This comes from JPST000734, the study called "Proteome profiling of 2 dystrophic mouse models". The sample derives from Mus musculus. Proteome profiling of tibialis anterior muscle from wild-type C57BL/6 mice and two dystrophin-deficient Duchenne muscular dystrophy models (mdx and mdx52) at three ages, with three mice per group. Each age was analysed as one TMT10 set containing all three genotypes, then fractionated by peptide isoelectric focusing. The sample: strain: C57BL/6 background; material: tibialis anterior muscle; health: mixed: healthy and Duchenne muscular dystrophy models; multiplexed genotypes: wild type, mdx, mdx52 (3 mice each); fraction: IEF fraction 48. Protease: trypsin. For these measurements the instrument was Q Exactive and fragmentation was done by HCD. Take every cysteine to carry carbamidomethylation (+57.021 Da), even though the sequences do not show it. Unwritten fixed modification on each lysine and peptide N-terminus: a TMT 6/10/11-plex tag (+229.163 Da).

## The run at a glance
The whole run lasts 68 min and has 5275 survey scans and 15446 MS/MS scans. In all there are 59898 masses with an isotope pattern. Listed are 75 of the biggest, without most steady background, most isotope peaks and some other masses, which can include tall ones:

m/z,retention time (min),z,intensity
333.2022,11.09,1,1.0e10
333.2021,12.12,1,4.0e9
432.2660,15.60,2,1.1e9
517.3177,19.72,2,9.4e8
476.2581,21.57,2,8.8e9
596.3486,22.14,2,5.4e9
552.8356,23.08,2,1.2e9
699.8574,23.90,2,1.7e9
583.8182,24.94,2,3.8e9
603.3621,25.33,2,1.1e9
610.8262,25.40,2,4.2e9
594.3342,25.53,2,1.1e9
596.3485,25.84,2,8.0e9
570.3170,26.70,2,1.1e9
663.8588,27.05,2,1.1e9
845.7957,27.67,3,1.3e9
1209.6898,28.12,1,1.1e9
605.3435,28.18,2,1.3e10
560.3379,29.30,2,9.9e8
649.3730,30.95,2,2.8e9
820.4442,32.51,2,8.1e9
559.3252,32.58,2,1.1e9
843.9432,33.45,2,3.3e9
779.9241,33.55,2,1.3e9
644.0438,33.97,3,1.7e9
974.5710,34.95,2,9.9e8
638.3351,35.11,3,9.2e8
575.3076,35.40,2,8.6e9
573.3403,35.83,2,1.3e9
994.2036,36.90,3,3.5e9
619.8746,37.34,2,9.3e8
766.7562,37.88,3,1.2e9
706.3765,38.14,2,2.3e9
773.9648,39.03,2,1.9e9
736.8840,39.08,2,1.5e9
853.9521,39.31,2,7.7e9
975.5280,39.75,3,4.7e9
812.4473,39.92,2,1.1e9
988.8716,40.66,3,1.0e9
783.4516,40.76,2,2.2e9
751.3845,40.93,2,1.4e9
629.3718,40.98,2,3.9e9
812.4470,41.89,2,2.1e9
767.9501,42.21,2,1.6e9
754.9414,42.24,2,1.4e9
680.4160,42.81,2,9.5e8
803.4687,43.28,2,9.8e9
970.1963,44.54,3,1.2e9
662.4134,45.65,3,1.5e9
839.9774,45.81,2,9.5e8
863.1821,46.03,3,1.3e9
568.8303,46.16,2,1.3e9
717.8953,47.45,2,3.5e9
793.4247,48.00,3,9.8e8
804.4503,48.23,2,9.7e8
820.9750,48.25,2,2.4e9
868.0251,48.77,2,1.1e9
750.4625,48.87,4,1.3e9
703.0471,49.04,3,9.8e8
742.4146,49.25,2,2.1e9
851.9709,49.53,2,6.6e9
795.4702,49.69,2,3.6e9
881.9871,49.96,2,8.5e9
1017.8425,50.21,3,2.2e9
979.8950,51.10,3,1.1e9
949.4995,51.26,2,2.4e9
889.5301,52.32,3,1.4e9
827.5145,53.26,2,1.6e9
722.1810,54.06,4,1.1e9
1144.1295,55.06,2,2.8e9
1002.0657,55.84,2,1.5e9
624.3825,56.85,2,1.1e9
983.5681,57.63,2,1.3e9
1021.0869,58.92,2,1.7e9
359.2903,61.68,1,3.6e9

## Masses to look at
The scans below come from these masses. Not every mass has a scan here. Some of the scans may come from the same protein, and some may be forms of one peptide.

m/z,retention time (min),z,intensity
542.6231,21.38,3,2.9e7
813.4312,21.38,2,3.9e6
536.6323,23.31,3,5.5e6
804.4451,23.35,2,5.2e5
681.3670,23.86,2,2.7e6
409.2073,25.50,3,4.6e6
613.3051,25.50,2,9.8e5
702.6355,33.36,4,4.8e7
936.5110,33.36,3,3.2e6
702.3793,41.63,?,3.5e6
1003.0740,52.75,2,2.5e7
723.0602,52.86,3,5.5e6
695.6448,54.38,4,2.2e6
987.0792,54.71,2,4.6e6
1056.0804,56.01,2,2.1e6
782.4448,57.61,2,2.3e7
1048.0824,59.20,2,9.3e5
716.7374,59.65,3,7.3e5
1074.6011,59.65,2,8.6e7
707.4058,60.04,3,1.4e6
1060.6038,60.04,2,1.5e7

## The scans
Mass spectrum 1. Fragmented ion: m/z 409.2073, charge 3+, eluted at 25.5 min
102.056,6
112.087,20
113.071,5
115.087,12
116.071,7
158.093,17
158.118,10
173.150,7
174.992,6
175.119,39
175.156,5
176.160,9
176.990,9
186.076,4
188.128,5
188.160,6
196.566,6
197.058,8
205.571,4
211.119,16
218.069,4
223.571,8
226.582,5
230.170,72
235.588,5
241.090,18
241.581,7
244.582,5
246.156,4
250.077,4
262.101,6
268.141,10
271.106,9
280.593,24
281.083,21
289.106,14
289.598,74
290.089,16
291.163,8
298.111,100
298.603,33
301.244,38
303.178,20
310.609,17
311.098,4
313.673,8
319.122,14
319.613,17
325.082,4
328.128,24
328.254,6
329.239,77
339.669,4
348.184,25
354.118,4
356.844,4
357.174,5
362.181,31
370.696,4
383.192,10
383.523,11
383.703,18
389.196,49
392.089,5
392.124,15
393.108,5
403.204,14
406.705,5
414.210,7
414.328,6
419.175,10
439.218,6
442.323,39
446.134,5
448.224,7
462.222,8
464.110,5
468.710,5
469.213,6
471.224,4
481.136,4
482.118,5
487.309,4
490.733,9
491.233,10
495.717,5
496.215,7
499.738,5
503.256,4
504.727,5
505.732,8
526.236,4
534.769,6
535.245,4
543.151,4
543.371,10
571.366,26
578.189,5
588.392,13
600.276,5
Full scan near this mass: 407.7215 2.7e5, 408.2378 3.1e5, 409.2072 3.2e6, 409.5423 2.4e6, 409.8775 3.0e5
Match: VLENAEGAR, carrying a calcium ion in place of two protons (+37.947 Da) at an undetermined site
Est. probability: 0.90
Peak labels:
102.06 E immonium
112.09 R-NH3 immonium
158.09 y1-NH3
175.12 y1
226.58 y4-H2O++
230.17 intact tag
235.59 y4++
246.16 y2
262.10 y5-H2O++
271.11 y5++
301.24 a1
303.18 y3
319.12 y6-H2O++
319.61 y6-NH3++
328.13 y6++
329.24 b1
403.20 parent-H2O+++
414.33 a2
442.32 b2
482.12 internal ENAE(+37.95)
543.37 a3
571.37 b3

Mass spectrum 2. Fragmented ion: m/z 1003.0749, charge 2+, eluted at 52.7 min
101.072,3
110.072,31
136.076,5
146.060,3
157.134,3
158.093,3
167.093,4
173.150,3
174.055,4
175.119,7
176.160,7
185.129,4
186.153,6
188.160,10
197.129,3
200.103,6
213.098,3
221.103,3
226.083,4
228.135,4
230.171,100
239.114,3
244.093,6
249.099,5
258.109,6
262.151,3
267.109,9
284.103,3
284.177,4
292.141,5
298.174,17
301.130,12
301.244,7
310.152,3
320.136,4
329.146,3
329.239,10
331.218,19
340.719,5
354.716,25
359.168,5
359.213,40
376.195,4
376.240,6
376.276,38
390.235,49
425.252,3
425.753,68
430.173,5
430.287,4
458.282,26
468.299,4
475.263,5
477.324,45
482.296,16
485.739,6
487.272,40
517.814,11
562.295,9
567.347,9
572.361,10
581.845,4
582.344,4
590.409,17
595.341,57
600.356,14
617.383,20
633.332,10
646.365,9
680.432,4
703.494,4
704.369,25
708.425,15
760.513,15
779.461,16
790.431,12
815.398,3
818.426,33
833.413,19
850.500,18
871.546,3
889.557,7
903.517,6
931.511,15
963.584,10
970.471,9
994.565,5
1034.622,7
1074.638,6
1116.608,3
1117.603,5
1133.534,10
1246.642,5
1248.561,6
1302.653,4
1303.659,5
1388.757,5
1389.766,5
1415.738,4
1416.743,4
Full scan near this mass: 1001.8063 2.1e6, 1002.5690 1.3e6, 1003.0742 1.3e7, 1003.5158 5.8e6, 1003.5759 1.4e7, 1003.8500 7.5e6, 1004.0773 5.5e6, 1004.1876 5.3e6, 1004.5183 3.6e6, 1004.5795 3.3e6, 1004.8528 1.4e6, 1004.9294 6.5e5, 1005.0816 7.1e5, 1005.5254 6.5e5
Match: EQLW(+31.99)LANEGLITK
Est. probability: 0.90
Peak labels:
101.07 Q immonium
230.17 intact tag
331.22 a1
359.21 b1
376.28 y1
477.32 y2
487.27 b2
572.36 a3
582.34 b3-H2O
590.41 y3
600.36 b3
703.49 y4
760.51 y5
790.43 a4
818.43 b4
871.55 y6-H2O
889.56 y6
903.52 a5
931.51 b5
994.57 parent-NH3++
1074.64 y8
1302.65 b9
1303.66 b9 M+1
1388.76 y10-NH3
1389.77 y10-NH3 M+1
1415.74 b10
1416.74 b10 M+1

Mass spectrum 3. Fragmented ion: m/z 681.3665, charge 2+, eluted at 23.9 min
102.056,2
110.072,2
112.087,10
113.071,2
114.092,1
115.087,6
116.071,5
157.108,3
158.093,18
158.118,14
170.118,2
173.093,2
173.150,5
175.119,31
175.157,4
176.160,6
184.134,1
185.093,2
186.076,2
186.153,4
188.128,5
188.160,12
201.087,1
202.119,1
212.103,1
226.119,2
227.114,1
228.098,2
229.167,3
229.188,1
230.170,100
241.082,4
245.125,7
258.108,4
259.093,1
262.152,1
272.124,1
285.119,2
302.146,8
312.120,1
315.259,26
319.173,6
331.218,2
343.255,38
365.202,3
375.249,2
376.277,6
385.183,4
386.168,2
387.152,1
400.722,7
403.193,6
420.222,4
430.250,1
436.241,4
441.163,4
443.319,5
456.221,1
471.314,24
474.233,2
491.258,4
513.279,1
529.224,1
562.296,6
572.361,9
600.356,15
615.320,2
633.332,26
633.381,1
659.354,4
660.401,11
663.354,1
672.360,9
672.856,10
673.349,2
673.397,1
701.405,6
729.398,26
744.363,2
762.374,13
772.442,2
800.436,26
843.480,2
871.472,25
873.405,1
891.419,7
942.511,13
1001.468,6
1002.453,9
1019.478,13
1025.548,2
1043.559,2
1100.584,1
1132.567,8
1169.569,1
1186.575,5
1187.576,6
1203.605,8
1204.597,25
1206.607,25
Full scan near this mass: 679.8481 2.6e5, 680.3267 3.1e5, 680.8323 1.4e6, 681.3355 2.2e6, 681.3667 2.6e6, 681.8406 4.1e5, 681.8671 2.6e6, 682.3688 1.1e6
Match: LQQ(+0.98)EAAATGSR
Est. probability: 0.99
Peak labels:
102.06 E immonium
112.09 R-NH3 immonium
157.11 y1-H2O
158.09 y1-NH3
173.09 internal AT
175.12 y1
201.09 internal EA
230.17 intact tag
241.08 internal Q(+0.98)E-H2O
245.13 y2-NH3
258.11 internal QQ(+0.98)
259.09 internal Q(+0.98)E
262.15 y2
272.12 internal EAA
302.15 y3-NH3
315.26 a1
319.17 y3
343.26 b1
387.15 internal QQ(+0.98)E
403.19 y4-NH3
420.22 y4
443.32 a2
471.31 b2
474.23 y5-NH3
491.26 y5
562.30 y6
572.36 a3
600.36 b3
615.32 y7-H2O
633.33 y7
672.36 parent-H2O++
672.86 parent-NH3++
701.41 a4
729.40 b4
744.36 y8-H2O
762.37 y8
772.44 a5
800.44 b5
843.48 a6
871.47 b6
873.41 y9-H2O
891.42 y9
942.51 b7
1001.47 y10-H2O
1002.45 y10-NH3
1019.48 y10
1025.55 b8-H2O
1043.56 b8
1100.58 b9

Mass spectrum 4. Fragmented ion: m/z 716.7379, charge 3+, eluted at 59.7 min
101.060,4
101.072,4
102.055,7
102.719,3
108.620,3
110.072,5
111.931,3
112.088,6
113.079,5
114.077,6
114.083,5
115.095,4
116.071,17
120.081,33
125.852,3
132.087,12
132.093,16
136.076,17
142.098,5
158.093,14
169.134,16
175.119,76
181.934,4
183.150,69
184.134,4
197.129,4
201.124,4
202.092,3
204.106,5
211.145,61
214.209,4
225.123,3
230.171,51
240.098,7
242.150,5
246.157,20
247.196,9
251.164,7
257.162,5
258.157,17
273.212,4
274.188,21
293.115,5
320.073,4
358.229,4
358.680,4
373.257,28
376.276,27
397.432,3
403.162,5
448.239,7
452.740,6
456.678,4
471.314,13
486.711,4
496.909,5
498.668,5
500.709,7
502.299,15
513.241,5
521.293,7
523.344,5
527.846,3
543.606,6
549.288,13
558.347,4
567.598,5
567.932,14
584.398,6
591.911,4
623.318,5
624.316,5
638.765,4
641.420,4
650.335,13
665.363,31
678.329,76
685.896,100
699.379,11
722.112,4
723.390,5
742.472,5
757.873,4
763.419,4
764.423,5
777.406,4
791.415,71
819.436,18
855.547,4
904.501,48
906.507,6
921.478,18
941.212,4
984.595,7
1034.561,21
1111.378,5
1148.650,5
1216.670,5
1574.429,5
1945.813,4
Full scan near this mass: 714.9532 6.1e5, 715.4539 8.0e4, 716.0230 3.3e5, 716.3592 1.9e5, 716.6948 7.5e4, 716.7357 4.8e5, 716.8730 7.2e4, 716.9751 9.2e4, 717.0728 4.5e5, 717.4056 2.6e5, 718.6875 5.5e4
Match: W(+31.99)TELLPLIQQYEVVR
Est. probability: 0.90
Peak labels:
101.07 Q immonium
102.06 E immonium
112.09 R-NH3 immonium
136.08 Y immonium
158.09 y1-NH3
175.12 y1
230.17 intact tag
257.16 y2-NH3
274.19 y2
373.26 y3
448.24 b1
502.30 y4
521.29 a2
549.29 b2
650.34 a3
665.36 y5
678.33 b3
763.42 a4
791.42 b4
904.50 b5
921.48 y7
1034.56 y8

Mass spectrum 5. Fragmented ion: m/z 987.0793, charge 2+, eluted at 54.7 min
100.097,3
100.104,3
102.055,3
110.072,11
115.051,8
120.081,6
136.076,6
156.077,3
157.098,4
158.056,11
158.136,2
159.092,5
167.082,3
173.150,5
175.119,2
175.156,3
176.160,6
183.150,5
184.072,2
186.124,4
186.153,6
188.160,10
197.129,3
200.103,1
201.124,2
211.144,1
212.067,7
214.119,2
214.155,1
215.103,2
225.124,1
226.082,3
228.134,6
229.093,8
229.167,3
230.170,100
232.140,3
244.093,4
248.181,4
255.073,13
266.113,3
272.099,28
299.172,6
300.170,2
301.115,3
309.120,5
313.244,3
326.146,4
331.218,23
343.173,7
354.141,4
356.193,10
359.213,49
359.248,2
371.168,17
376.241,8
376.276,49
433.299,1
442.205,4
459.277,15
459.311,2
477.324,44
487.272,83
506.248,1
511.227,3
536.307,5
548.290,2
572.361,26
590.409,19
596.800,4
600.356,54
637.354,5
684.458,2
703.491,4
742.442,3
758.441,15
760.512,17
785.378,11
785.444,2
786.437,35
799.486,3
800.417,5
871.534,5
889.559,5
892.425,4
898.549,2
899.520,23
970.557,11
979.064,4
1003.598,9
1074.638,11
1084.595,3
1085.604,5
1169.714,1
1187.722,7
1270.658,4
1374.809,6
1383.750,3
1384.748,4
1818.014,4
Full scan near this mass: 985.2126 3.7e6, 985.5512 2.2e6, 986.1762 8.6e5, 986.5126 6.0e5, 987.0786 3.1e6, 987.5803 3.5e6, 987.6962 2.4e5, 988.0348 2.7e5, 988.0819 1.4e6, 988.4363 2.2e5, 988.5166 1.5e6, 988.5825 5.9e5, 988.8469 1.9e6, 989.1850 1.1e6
Against scan 2, this peptide measures about 31.99 Da lighter. Recurring here: that scan's b3, y1, y2, y3, y4, y5, y6 and y8. Moved by the same mass: scan 2's b4 to 786.44, b5 to 899.52, b9 to 1270.66, b10 to 1383.75.
Match: EQLWLANEGLITK
Est. probability: 0.99
Peak labels:
102.06 E immonium
159.09 W immonium
226.08 internal NE-H2O
230.17 intact tag
244.09 internal NE
299.17 internal LAN
300.17 internal LW
301.12 internal NEG
331.22 a1
359.21 b1
359.25 y1-NH3
376.28 y1
459.28 a2
459.31 y2-H2O
477.32 y2
487.27 b2
572.36 a3
590.41 y3
600.36 b3
703.49 y4
758.44 a4
760.51 y5
786.44 b4
889.56 y6
899.52 b5
970.56 b6
1003.60 y7
1074.64 y8
1084.60 b7
1169.71 y9-H2O
1187.72 y9
1270.66 b9
1383.75 b10
1384.75 b10 M+1

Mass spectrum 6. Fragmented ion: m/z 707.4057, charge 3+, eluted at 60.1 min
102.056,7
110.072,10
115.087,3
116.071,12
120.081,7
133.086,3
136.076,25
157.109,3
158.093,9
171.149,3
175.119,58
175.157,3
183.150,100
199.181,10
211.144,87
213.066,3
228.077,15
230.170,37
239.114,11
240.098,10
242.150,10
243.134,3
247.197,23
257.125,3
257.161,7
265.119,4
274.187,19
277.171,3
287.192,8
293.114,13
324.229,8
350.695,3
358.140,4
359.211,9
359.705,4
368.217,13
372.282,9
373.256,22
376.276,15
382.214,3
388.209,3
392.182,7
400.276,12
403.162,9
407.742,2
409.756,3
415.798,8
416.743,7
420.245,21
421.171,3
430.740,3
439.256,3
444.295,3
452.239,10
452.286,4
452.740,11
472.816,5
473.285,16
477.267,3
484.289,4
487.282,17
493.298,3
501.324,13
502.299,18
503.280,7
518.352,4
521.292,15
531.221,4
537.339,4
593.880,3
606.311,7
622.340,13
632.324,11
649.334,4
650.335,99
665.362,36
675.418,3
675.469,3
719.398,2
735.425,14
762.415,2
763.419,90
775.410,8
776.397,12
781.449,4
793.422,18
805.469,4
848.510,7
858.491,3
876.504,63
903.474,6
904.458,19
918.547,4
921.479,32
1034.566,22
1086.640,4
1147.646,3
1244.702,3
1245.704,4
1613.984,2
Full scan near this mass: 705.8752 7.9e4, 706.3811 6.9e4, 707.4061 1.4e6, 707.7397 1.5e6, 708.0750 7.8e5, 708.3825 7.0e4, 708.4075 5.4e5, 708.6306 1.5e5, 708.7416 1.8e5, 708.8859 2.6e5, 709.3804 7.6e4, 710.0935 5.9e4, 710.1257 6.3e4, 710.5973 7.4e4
Relative to scan 4, the neutral mass is about 28.00 Da lighter. Shared peaks include that scan's y1, y2, y3, y4, y5, y7 and y8. Moved by the same mass: that scan's b1 to 420.25, b2 to 521.29, b3 to 650.34, b4 to 763.42, b5 to 876.50.
Match: W(+3.99)TELLPLIQQYEVVR
Est. probability: 0.90
Peak labels:
102.06 E immonium
136.08 Y immonium
157.11 y1-H2O
158.09 y1-NH3
175.12 y1
183.15 internal LP-CO
211.14 internal LP
230.17 intact tag
242.15 internal IQ
243.13 internal EL
257.13 internal QQ
257.16 y2-NH3
265.12 internal YE-CO
274.19 y2
293.11 internal YE
324.23 internal LLP
373.26 y3
388.21 y6-H2O++
392.18 internal YEV
403.16 internal QYE-H2O
420.25 b1
421.17 internal QYE
452.24 y7-H2O++
452.29 internal PLIQ
452.74 y7-H2O++ M+1
484.29 y4-H2O
493.30 a2
502.30 y4
503.28 b2-H2O
521.29 b2
622.34 a3
632.32 b3-H2O
650.34 b3
665.36 y5
735.43 a4
763.42 b4
775.41 y6-H2O
776.40 y6-NH3
793.42 y6
848.51 a5
858.49 b5-H2O
876.50 b5
903.47 y7-H2O
904.46 y7-NH3
921.48 y7
1034.57 y8
1086.64 b7
1147.65 y9
1244.70 y10
1245.70 y10 M+1

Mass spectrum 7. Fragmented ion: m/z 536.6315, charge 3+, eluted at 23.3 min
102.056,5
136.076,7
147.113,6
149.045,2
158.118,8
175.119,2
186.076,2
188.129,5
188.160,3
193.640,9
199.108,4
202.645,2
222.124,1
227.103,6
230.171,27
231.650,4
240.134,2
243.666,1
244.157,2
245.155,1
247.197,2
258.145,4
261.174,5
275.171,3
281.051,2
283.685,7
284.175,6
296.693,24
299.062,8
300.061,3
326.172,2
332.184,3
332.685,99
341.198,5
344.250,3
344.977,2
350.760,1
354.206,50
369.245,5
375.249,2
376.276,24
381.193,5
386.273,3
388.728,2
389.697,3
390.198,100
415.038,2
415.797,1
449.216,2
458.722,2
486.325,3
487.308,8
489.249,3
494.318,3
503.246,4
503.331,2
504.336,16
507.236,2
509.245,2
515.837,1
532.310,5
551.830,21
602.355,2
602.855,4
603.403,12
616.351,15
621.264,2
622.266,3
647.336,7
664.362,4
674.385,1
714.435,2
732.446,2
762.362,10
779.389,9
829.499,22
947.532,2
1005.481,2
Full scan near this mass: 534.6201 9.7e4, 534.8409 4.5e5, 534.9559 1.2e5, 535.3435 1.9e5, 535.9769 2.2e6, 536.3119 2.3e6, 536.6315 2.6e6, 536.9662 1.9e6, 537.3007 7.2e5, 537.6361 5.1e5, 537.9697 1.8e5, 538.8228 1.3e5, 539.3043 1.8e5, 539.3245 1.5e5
Match: RYDDPEVQK
Est. probability: 0.99
Peak labels:
102.06 E immonium
136.08 Y immonium
193.64 b1++
199.11 internal PE-CO
227.10 internal PE
230.17 intact tag
244.16 y2-NH3++
275.17 b2++
326.17 internal PEV
332.69 b3++
376.28 y1
381.19 b4-H2O++
386.27 b1
390.20 b4++
486.33 y2-H2O
487.31 y2-NH3
503.25 b6++
504.34 y2
532.31 b2-NH3
603.40 y3
647.34 b3-NH3
664.36 b3
714.44 y4-H2O
732.45 y4
762.36 b4-NH3
779.39 b4
829.50 y5
1005.48 b6

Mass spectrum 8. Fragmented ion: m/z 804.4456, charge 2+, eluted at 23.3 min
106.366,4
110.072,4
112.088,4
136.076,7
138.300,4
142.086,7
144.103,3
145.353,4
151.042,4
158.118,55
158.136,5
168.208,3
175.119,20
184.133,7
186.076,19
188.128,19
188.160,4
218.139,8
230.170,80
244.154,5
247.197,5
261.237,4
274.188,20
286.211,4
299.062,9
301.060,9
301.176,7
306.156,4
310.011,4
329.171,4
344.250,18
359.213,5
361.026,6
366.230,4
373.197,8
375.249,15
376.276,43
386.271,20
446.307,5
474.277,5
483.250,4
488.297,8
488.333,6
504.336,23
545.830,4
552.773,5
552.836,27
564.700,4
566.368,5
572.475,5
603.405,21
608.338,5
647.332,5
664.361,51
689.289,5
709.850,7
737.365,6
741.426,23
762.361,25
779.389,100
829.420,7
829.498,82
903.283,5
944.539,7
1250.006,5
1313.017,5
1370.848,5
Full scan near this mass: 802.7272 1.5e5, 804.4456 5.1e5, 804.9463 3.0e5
The same neutral mass as scan 7, in a different charge state and at about the same time. Shared peaks include scan 7's b1, b3, b4, y1, y2, y3 and y5.
Match: RYDDPEVQK
Est. probability: 0.98
Peak labels:
112.09 R-NH3 immonium
136.08 Y immonium
230.17 intact tag
376.28 y1
386.27 b1
504.34 y2
603.41 y3
647.33 b3-NH3
664.36 b3
762.36 b4-NH3
779.39 b4
829.50 y5

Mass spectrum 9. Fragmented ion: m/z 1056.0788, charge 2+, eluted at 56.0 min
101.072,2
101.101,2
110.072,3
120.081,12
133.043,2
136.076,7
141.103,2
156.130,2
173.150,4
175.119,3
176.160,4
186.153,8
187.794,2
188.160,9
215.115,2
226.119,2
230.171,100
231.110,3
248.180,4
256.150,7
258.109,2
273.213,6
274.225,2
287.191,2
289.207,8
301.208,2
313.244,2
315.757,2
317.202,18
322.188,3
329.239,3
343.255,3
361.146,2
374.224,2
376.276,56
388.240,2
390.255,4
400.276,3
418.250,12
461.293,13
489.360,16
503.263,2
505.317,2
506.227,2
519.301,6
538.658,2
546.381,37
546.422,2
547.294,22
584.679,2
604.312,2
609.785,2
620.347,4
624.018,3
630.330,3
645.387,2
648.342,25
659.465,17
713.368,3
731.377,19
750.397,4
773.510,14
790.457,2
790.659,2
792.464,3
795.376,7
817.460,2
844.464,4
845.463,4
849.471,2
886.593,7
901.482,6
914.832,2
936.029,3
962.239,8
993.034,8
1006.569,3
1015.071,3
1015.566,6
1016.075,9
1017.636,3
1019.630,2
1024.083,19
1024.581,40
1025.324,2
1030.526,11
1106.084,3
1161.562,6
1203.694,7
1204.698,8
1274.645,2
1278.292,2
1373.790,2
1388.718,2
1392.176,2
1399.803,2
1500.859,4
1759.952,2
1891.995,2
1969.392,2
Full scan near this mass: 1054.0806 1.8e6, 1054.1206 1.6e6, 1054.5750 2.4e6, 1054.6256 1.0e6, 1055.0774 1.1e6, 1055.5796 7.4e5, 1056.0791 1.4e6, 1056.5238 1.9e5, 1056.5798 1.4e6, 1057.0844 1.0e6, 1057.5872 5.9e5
Match: STETM(+15.99)IGEMINLGLK
Est. probability: 0.99
Peak labels:
230.17 intact tag
289.21 a1
317.20 b1
376.28 y1
390.26 a2
418.25 b2
489.36 y2
519.30 a3
546.38 y3
547.29 b3
620.35 a4
630.33 b4-H2O
648.34 b4
659.47 y4
731.38 b5-CH4SO
773.51 y5
795.38 b5
844.46 b6-CH4SO
845.46 b6-CH4SO M+1
886.59 y6
901.48 b7-CH4SO
1017.64 y7
1024.08 parent-CH4SO++
1024.58 parent-CH4SO++ M+1
1030.53 b8-CH4SO
1161.56 b9-CH4SO
1203.69 y9
1204.70 y9 M+1
1274.65 b10-CH4SO
1500.86 y12-CH4SO

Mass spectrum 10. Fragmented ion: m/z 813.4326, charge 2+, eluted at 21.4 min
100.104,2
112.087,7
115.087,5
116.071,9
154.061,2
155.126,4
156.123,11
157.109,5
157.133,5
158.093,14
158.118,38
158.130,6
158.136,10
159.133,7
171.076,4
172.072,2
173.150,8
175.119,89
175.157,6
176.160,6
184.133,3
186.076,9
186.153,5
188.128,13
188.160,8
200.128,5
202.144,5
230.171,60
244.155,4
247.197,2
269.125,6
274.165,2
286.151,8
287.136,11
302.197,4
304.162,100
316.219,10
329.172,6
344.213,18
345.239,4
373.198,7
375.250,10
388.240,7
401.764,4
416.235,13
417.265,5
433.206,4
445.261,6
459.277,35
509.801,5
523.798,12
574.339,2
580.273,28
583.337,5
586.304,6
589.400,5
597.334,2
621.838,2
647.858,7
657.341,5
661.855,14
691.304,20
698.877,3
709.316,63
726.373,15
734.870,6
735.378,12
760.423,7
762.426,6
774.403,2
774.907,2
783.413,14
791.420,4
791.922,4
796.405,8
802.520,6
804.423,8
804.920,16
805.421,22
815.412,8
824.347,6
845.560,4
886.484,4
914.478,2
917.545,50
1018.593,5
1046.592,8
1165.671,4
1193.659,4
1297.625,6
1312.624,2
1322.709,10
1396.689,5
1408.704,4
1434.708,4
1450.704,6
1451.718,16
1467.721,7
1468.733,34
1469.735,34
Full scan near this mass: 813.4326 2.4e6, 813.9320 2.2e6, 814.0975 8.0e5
Match: NTKDEFEER
Est. probability: 0.99
Peak labels:
112.09 R-NH3 immonium
157.11 y1-H2O
158.09 y1-NH3
175.12 y1
230.17 intact tag
286.15 y2-H2O
287.14 y2-NH3
304.16 y2
316.22 a1
344.21 b1
417.27 a2
433.21 y3
445.26 b2
459.28 b4++
523.80 b5++
574.34 internal TKD
580.27 y4
597.33 b6++
661.86 b7++
691.30 y5-H2O
709.32 y5
726.37 b8++
802.52 b3
804.42 parent-H2O++
804.92 parent-NH3++
805.42 parent-NH3++ M+1
824.35 y6
917.55 b4
1018.59 a5
1046.59 b5
1165.67 a6
1193.66 b6
1322.71 b7
1434.71 b8-NH3

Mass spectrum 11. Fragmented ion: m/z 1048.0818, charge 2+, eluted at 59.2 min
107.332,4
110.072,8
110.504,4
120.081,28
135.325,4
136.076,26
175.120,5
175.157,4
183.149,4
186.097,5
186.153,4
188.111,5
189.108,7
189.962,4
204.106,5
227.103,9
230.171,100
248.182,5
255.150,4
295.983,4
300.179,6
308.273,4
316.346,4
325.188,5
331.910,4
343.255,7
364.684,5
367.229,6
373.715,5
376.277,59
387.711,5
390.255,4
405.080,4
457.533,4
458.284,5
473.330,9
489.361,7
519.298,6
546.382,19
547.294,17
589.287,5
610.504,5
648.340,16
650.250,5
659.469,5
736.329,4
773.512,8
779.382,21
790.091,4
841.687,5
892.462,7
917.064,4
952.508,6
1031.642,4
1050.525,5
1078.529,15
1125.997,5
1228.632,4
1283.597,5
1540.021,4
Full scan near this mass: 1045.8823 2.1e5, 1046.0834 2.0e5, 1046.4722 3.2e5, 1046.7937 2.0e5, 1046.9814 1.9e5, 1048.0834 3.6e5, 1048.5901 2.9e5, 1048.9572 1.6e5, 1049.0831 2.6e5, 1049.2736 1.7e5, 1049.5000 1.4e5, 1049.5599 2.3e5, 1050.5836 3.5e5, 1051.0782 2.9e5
Compared with scan 9, this peptide measures about 15.99 Da lighter. Recurring here: that scan's b3, b4, y1, y2, y3, y4 and y5. Shifted by that mass: scan 9's b5 to 779.38.
Match: STETMIGEMINLGLK
Est. probability: 0.99
Peak labels:
230.17 intact tag
376.28 y1
390.26 a2
489.36 y2
519.30 a3
546.38 y3
547.29 b3
648.34 b4
659.47 y4
773.51 y5
779.38 b5
892.46 b6
1078.53 b8

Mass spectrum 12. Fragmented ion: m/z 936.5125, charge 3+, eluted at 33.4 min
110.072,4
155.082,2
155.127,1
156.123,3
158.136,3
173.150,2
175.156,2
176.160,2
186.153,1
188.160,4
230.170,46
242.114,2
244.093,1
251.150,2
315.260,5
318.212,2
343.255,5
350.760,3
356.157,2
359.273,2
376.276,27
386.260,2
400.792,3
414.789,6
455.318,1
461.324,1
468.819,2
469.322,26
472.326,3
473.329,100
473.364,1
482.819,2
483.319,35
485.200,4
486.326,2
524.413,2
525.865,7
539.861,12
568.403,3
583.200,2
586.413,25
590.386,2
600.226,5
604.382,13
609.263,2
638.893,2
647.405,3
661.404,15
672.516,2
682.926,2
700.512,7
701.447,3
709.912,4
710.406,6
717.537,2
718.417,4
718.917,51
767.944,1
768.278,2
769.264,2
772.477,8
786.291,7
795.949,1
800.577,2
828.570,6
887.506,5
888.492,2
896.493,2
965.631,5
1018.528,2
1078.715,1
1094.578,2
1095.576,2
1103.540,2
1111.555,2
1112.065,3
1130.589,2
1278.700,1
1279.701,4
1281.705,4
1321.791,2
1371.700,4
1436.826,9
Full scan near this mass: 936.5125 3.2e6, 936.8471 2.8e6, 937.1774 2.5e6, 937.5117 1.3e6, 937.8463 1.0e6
Match: IKQHLENDPGSNEDADIPK
Est. probability: 0.99
Peak labels:
110.07 H immonium
155.08 internal PG
230.17 intact tag
242.11 internal PGS
244.09 internal EN
251.15 internal HL
315.26 a1
343.26 b1
350.76 b2++
356.16 internal PGSN
376.28 y1
414.79 b3++
455.32 y2-H2O
473.33 y2
483.32 b4++
485.20 internal PGSNE
486.33 internal KQ
539.86 b5++
568.40 y3-H2O
586.41 y3
600.23 internal PGSNED
604.38 b6++
661.40 b7++
672.52 a2
700.51 b2
709.91 b8-H2O++
710.41 b8-NH3++
718.92 b8++
772.48 y5
795.95 b10++
800.58 a3
828.57 b3
887.51 y6
896.49 b12++
965.63 b4
1018.53 b14++
1078.72 b5
1111.56 b16++
1112.07 b16++ M+1
1130.59 y8
1321.79 b7
1371.70 y11
1436.83 b8

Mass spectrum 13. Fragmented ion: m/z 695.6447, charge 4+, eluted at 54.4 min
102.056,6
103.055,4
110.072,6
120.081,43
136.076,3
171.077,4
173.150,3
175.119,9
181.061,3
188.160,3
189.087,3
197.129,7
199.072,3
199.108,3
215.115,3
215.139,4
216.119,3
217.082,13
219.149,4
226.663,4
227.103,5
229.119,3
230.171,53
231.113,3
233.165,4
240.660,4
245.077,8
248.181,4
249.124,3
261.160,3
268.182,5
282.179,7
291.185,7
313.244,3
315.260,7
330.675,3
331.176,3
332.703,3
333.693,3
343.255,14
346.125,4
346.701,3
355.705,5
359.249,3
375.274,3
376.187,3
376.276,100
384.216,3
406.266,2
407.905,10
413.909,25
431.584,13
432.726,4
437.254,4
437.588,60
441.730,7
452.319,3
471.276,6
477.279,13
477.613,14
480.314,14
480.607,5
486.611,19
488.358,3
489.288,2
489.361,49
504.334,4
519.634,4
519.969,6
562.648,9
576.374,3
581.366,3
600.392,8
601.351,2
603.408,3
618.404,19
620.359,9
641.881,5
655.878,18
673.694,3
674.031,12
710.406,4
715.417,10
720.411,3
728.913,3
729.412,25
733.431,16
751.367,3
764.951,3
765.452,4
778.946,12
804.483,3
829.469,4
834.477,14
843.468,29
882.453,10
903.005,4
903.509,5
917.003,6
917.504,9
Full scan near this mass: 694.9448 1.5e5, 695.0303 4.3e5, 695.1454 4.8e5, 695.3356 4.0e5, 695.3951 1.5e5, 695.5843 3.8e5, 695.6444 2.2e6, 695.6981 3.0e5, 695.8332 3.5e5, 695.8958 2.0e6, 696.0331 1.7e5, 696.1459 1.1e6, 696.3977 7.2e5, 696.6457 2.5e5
Match: LHTEGDKAFVEFLTDEIK
Est. probability: 0.99
Peak labels:
102.06 E immonium
110.07 H immonium
120.08 F immonium
189.09 internal TD-CO
197.13 internal LT-H2O
199.07 internal TD-H2O
215.14 internal LT
217.08 internal TD
229.12 internal VE
230.17 intact tag
233.17 internal FL-CO
240.66 b2++
245.08 internal DE
261.16 internal FL
282.18 b3-H2O++
291.19 b3++
315.26 a1
343.26 b1
346.13 internal TDE
346.70 b4-H2O++
355.71 b4++
359.25 y1-NH3
376.19 internal FVE
376.28 y1
384.22 b5++
413.91 b7+++
432.73 b6-H2O++
437.59 b8+++
441.73 b6++
452.32 a2
480.31 b2
486.61 b9+++
489.36 y2
519.63 b10+++
519.97 b10+++ M+1
562.65 b11+++
576.37 internal KAF
581.37 b3
600.39 y3-H2O
601.35 internal GDKA
618.40 y3
620.36 b7++
655.88 b8++
710.41 b4
715.42 y4-H2O
720.41 b9-H2O++
729.41 b9++
733.43 y4
778.95 b10++
834.48 y5
843.47 b11++
882.45 b6
917.00 b12++
917.50 b12++ M+1

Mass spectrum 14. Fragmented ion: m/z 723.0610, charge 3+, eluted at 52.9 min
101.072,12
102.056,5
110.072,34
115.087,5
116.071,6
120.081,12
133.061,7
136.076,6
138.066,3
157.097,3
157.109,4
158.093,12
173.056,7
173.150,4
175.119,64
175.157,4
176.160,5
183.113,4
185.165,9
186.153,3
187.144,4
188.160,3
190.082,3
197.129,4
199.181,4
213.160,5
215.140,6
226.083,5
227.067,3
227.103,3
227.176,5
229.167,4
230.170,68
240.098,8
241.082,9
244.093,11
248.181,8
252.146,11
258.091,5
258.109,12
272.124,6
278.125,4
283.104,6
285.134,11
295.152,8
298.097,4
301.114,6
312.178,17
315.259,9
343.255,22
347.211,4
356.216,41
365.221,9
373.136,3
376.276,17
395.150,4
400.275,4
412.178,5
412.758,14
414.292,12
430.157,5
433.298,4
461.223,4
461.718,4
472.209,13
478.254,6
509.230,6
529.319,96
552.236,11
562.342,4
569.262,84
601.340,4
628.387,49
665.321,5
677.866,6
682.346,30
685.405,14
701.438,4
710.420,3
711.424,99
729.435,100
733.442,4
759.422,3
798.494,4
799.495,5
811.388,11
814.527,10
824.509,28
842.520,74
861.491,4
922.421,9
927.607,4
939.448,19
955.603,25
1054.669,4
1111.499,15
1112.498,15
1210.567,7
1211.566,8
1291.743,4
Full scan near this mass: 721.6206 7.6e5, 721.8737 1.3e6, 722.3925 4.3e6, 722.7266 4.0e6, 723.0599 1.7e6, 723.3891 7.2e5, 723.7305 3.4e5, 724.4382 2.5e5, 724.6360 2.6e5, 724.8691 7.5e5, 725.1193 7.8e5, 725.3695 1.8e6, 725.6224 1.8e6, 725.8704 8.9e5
Match: LADVTLLVGDQELPCHR at M+2
Est. probability: 0.99
Peak labels:
101.07 Q immonium
102.06 E immonium
110.07 H immonium
157.10 internal VG
157.11 y1-H2O
158.09 y1-NH3
173.06 internal GD
175.12 y1
185.17 internal LV-CO
187.14 internal TL-CO
197.13 internal TL-H2O
199.18 internal LL-CO
213.16 internal LV
215.14 internal TL
227.18 internal LL
230.17 intact tag
240.10 internal QE-H2O
244.09 internal DQ
258.09 internal PC
258.11 internal QE
272.12 internal VGD
285.13 y4++
295.15 y2-NH3
298.10 internal CH
301.11 internal GDQ
312.18 y2
315.26 a1
343.26 b1
373.14 internal DQE
395.15 internal PCH
414.29 b2
430.16 internal GDQE
461.22 y7-H2O++
461.72 y7-NH3++
472.21 y3
529.32 b3
552.24 y4-NH3
569.26 y4
628.39 b4
665.32 y5-NH3
682.35 y5
701.44 a5
711.42 b5-H2O
729.44 b5
811.39 y6
814.53 a6
824.51 b6-H2O
842.52 b6
922.42 y7-NH3
927.61 a7
939.45 y7
955.60 b7
1054.67 b8
1111.50 y9
1112.50 y9 M+1
1210.57 y10
1211.57 y10 M+1

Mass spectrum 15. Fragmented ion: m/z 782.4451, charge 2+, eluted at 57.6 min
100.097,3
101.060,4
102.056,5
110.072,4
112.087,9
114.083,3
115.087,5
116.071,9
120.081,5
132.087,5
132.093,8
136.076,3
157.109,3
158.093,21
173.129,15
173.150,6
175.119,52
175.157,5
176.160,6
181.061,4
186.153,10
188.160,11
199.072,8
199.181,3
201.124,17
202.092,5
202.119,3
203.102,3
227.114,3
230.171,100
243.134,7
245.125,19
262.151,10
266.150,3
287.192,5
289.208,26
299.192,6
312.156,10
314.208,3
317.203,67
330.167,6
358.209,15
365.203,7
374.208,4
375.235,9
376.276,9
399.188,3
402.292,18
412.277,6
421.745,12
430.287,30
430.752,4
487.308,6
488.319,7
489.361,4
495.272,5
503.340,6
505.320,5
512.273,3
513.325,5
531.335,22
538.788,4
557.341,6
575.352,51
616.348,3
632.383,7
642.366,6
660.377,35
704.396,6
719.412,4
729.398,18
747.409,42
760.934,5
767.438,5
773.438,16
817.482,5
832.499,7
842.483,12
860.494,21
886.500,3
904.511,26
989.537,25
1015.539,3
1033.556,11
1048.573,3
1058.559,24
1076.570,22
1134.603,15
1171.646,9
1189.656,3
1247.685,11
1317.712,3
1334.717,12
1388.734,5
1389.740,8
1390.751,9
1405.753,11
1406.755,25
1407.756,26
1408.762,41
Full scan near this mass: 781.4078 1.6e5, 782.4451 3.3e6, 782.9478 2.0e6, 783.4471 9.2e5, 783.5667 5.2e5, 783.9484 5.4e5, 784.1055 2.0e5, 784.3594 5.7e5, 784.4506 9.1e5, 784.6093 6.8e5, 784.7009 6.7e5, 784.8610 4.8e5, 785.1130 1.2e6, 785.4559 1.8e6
Match: SLTESLESILSR
Est. probability: 0.99
Peak labels:
102.06 E immonium
112.09 R-NH3 immonium
157.11 y1-H2O
158.09 y1-NH3
173.13 internal SL-CO
175.12 y1
201.12 internal SL
230.17 intact tag
243.13 internal LE
245.13 y2-NH3
262.15 y2
289.21 a1
312.16 internal ESL-H2O
314.21 internal SIL
317.20 b1
330.17 internal ESL
358.21 y3-NH3
375.24 y3
402.29 a2
412.28 b2-H2O
430.29 b2
488.32 y4
503.34 a3
513.33 b3-H2O
531.34 b3
557.34 y5-H2O
575.35 y5
632.38 a4
642.37 b4-H2O
660.38 b4
704.40 y6
719.41 a5
729.40 b5-H2O
747.41 b5
773.44 parent-H2O++
817.48 y7
832.50 a6
842.48 b6-H2O
860.49 b6
886.50 y8-H2O
904.51 y8
989.54 b7
1015.54 y9-H2O
1033.56 y9
1048.57 a8
1058.56 b8-H2O
1076.57 b8
1134.60 y10
1171.65 b9-H2O
1189.66 b9
1247.69 y11

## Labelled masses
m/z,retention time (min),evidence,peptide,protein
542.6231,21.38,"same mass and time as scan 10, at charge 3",NTKDEFEER,Eif5b
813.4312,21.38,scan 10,NTKDEFEER,Eif5b
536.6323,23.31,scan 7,RYDDPEVQK,Hspa9
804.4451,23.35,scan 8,RYDDPEVQK,Hspa9
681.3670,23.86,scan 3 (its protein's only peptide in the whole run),LQQ(+0.98)EAAATGSR,Adss1 (rests on one peptide)
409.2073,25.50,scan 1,VLENAEGAR + a calcium ion in place of two protons (+37.947 Da) (site open),Hspa9
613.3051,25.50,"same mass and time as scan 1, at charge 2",VLENAEGAR + a calcium ion in place of two protons (+37.947 Da) (site open),Hspa9
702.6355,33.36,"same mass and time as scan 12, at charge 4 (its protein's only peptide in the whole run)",IKQHLENDPGSNEDADIPK,Txnl1 (rests on one peptide)
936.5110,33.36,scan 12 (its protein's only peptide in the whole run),IKQHLENDPGSNEDADIPK,Txnl1 (rests on one peptide)
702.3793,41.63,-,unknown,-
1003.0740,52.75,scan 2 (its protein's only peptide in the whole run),EQLW(+31.99)LANEGLITK,Iqgap1 (rests on one peptide)
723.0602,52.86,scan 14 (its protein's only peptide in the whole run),LADVTLLVGDQELPCHR at M+2,Klhl30 (rests on one peptide)
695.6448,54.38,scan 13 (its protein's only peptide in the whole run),LHTEGDKAFVEFLTDEIK,C1qbp (rests on one peptide)
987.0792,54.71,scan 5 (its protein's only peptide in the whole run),EQLWLANEGLITK,Iqgap1 (rests on one peptide)
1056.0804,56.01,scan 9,STETM(+15.99)IGEMINLGLK,Synm
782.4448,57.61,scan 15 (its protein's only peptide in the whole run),SLTESLESILSR,Tbc1d1 (rests on one peptide)
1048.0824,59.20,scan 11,STETMIGEMINLGLK,Synm
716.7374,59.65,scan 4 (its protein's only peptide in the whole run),W(+31.99)TELLPLIQQYEVVR,Rnh1 (rests on one peptide)
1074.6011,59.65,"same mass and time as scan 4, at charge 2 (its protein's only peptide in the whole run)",W(+31.99)TELLPLIQQYEVVR,Rnh1 (rests on one peptide)
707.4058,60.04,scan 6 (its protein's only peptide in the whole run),W(+3.99)TELLPLIQQYEVVR,Rnh1 (rests on one peptide)
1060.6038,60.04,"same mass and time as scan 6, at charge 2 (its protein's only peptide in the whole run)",W(+3.99)TELLPLIQQYEVVR,Rnh1 (rests on one peptide)

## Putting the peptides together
- Scans 1, 7 and 8: 2 peptides of Stress-70 protein, mitochondrial (Hspa9, P38647). These scans cover residues 77-85 and 127-135 of its 679 residues.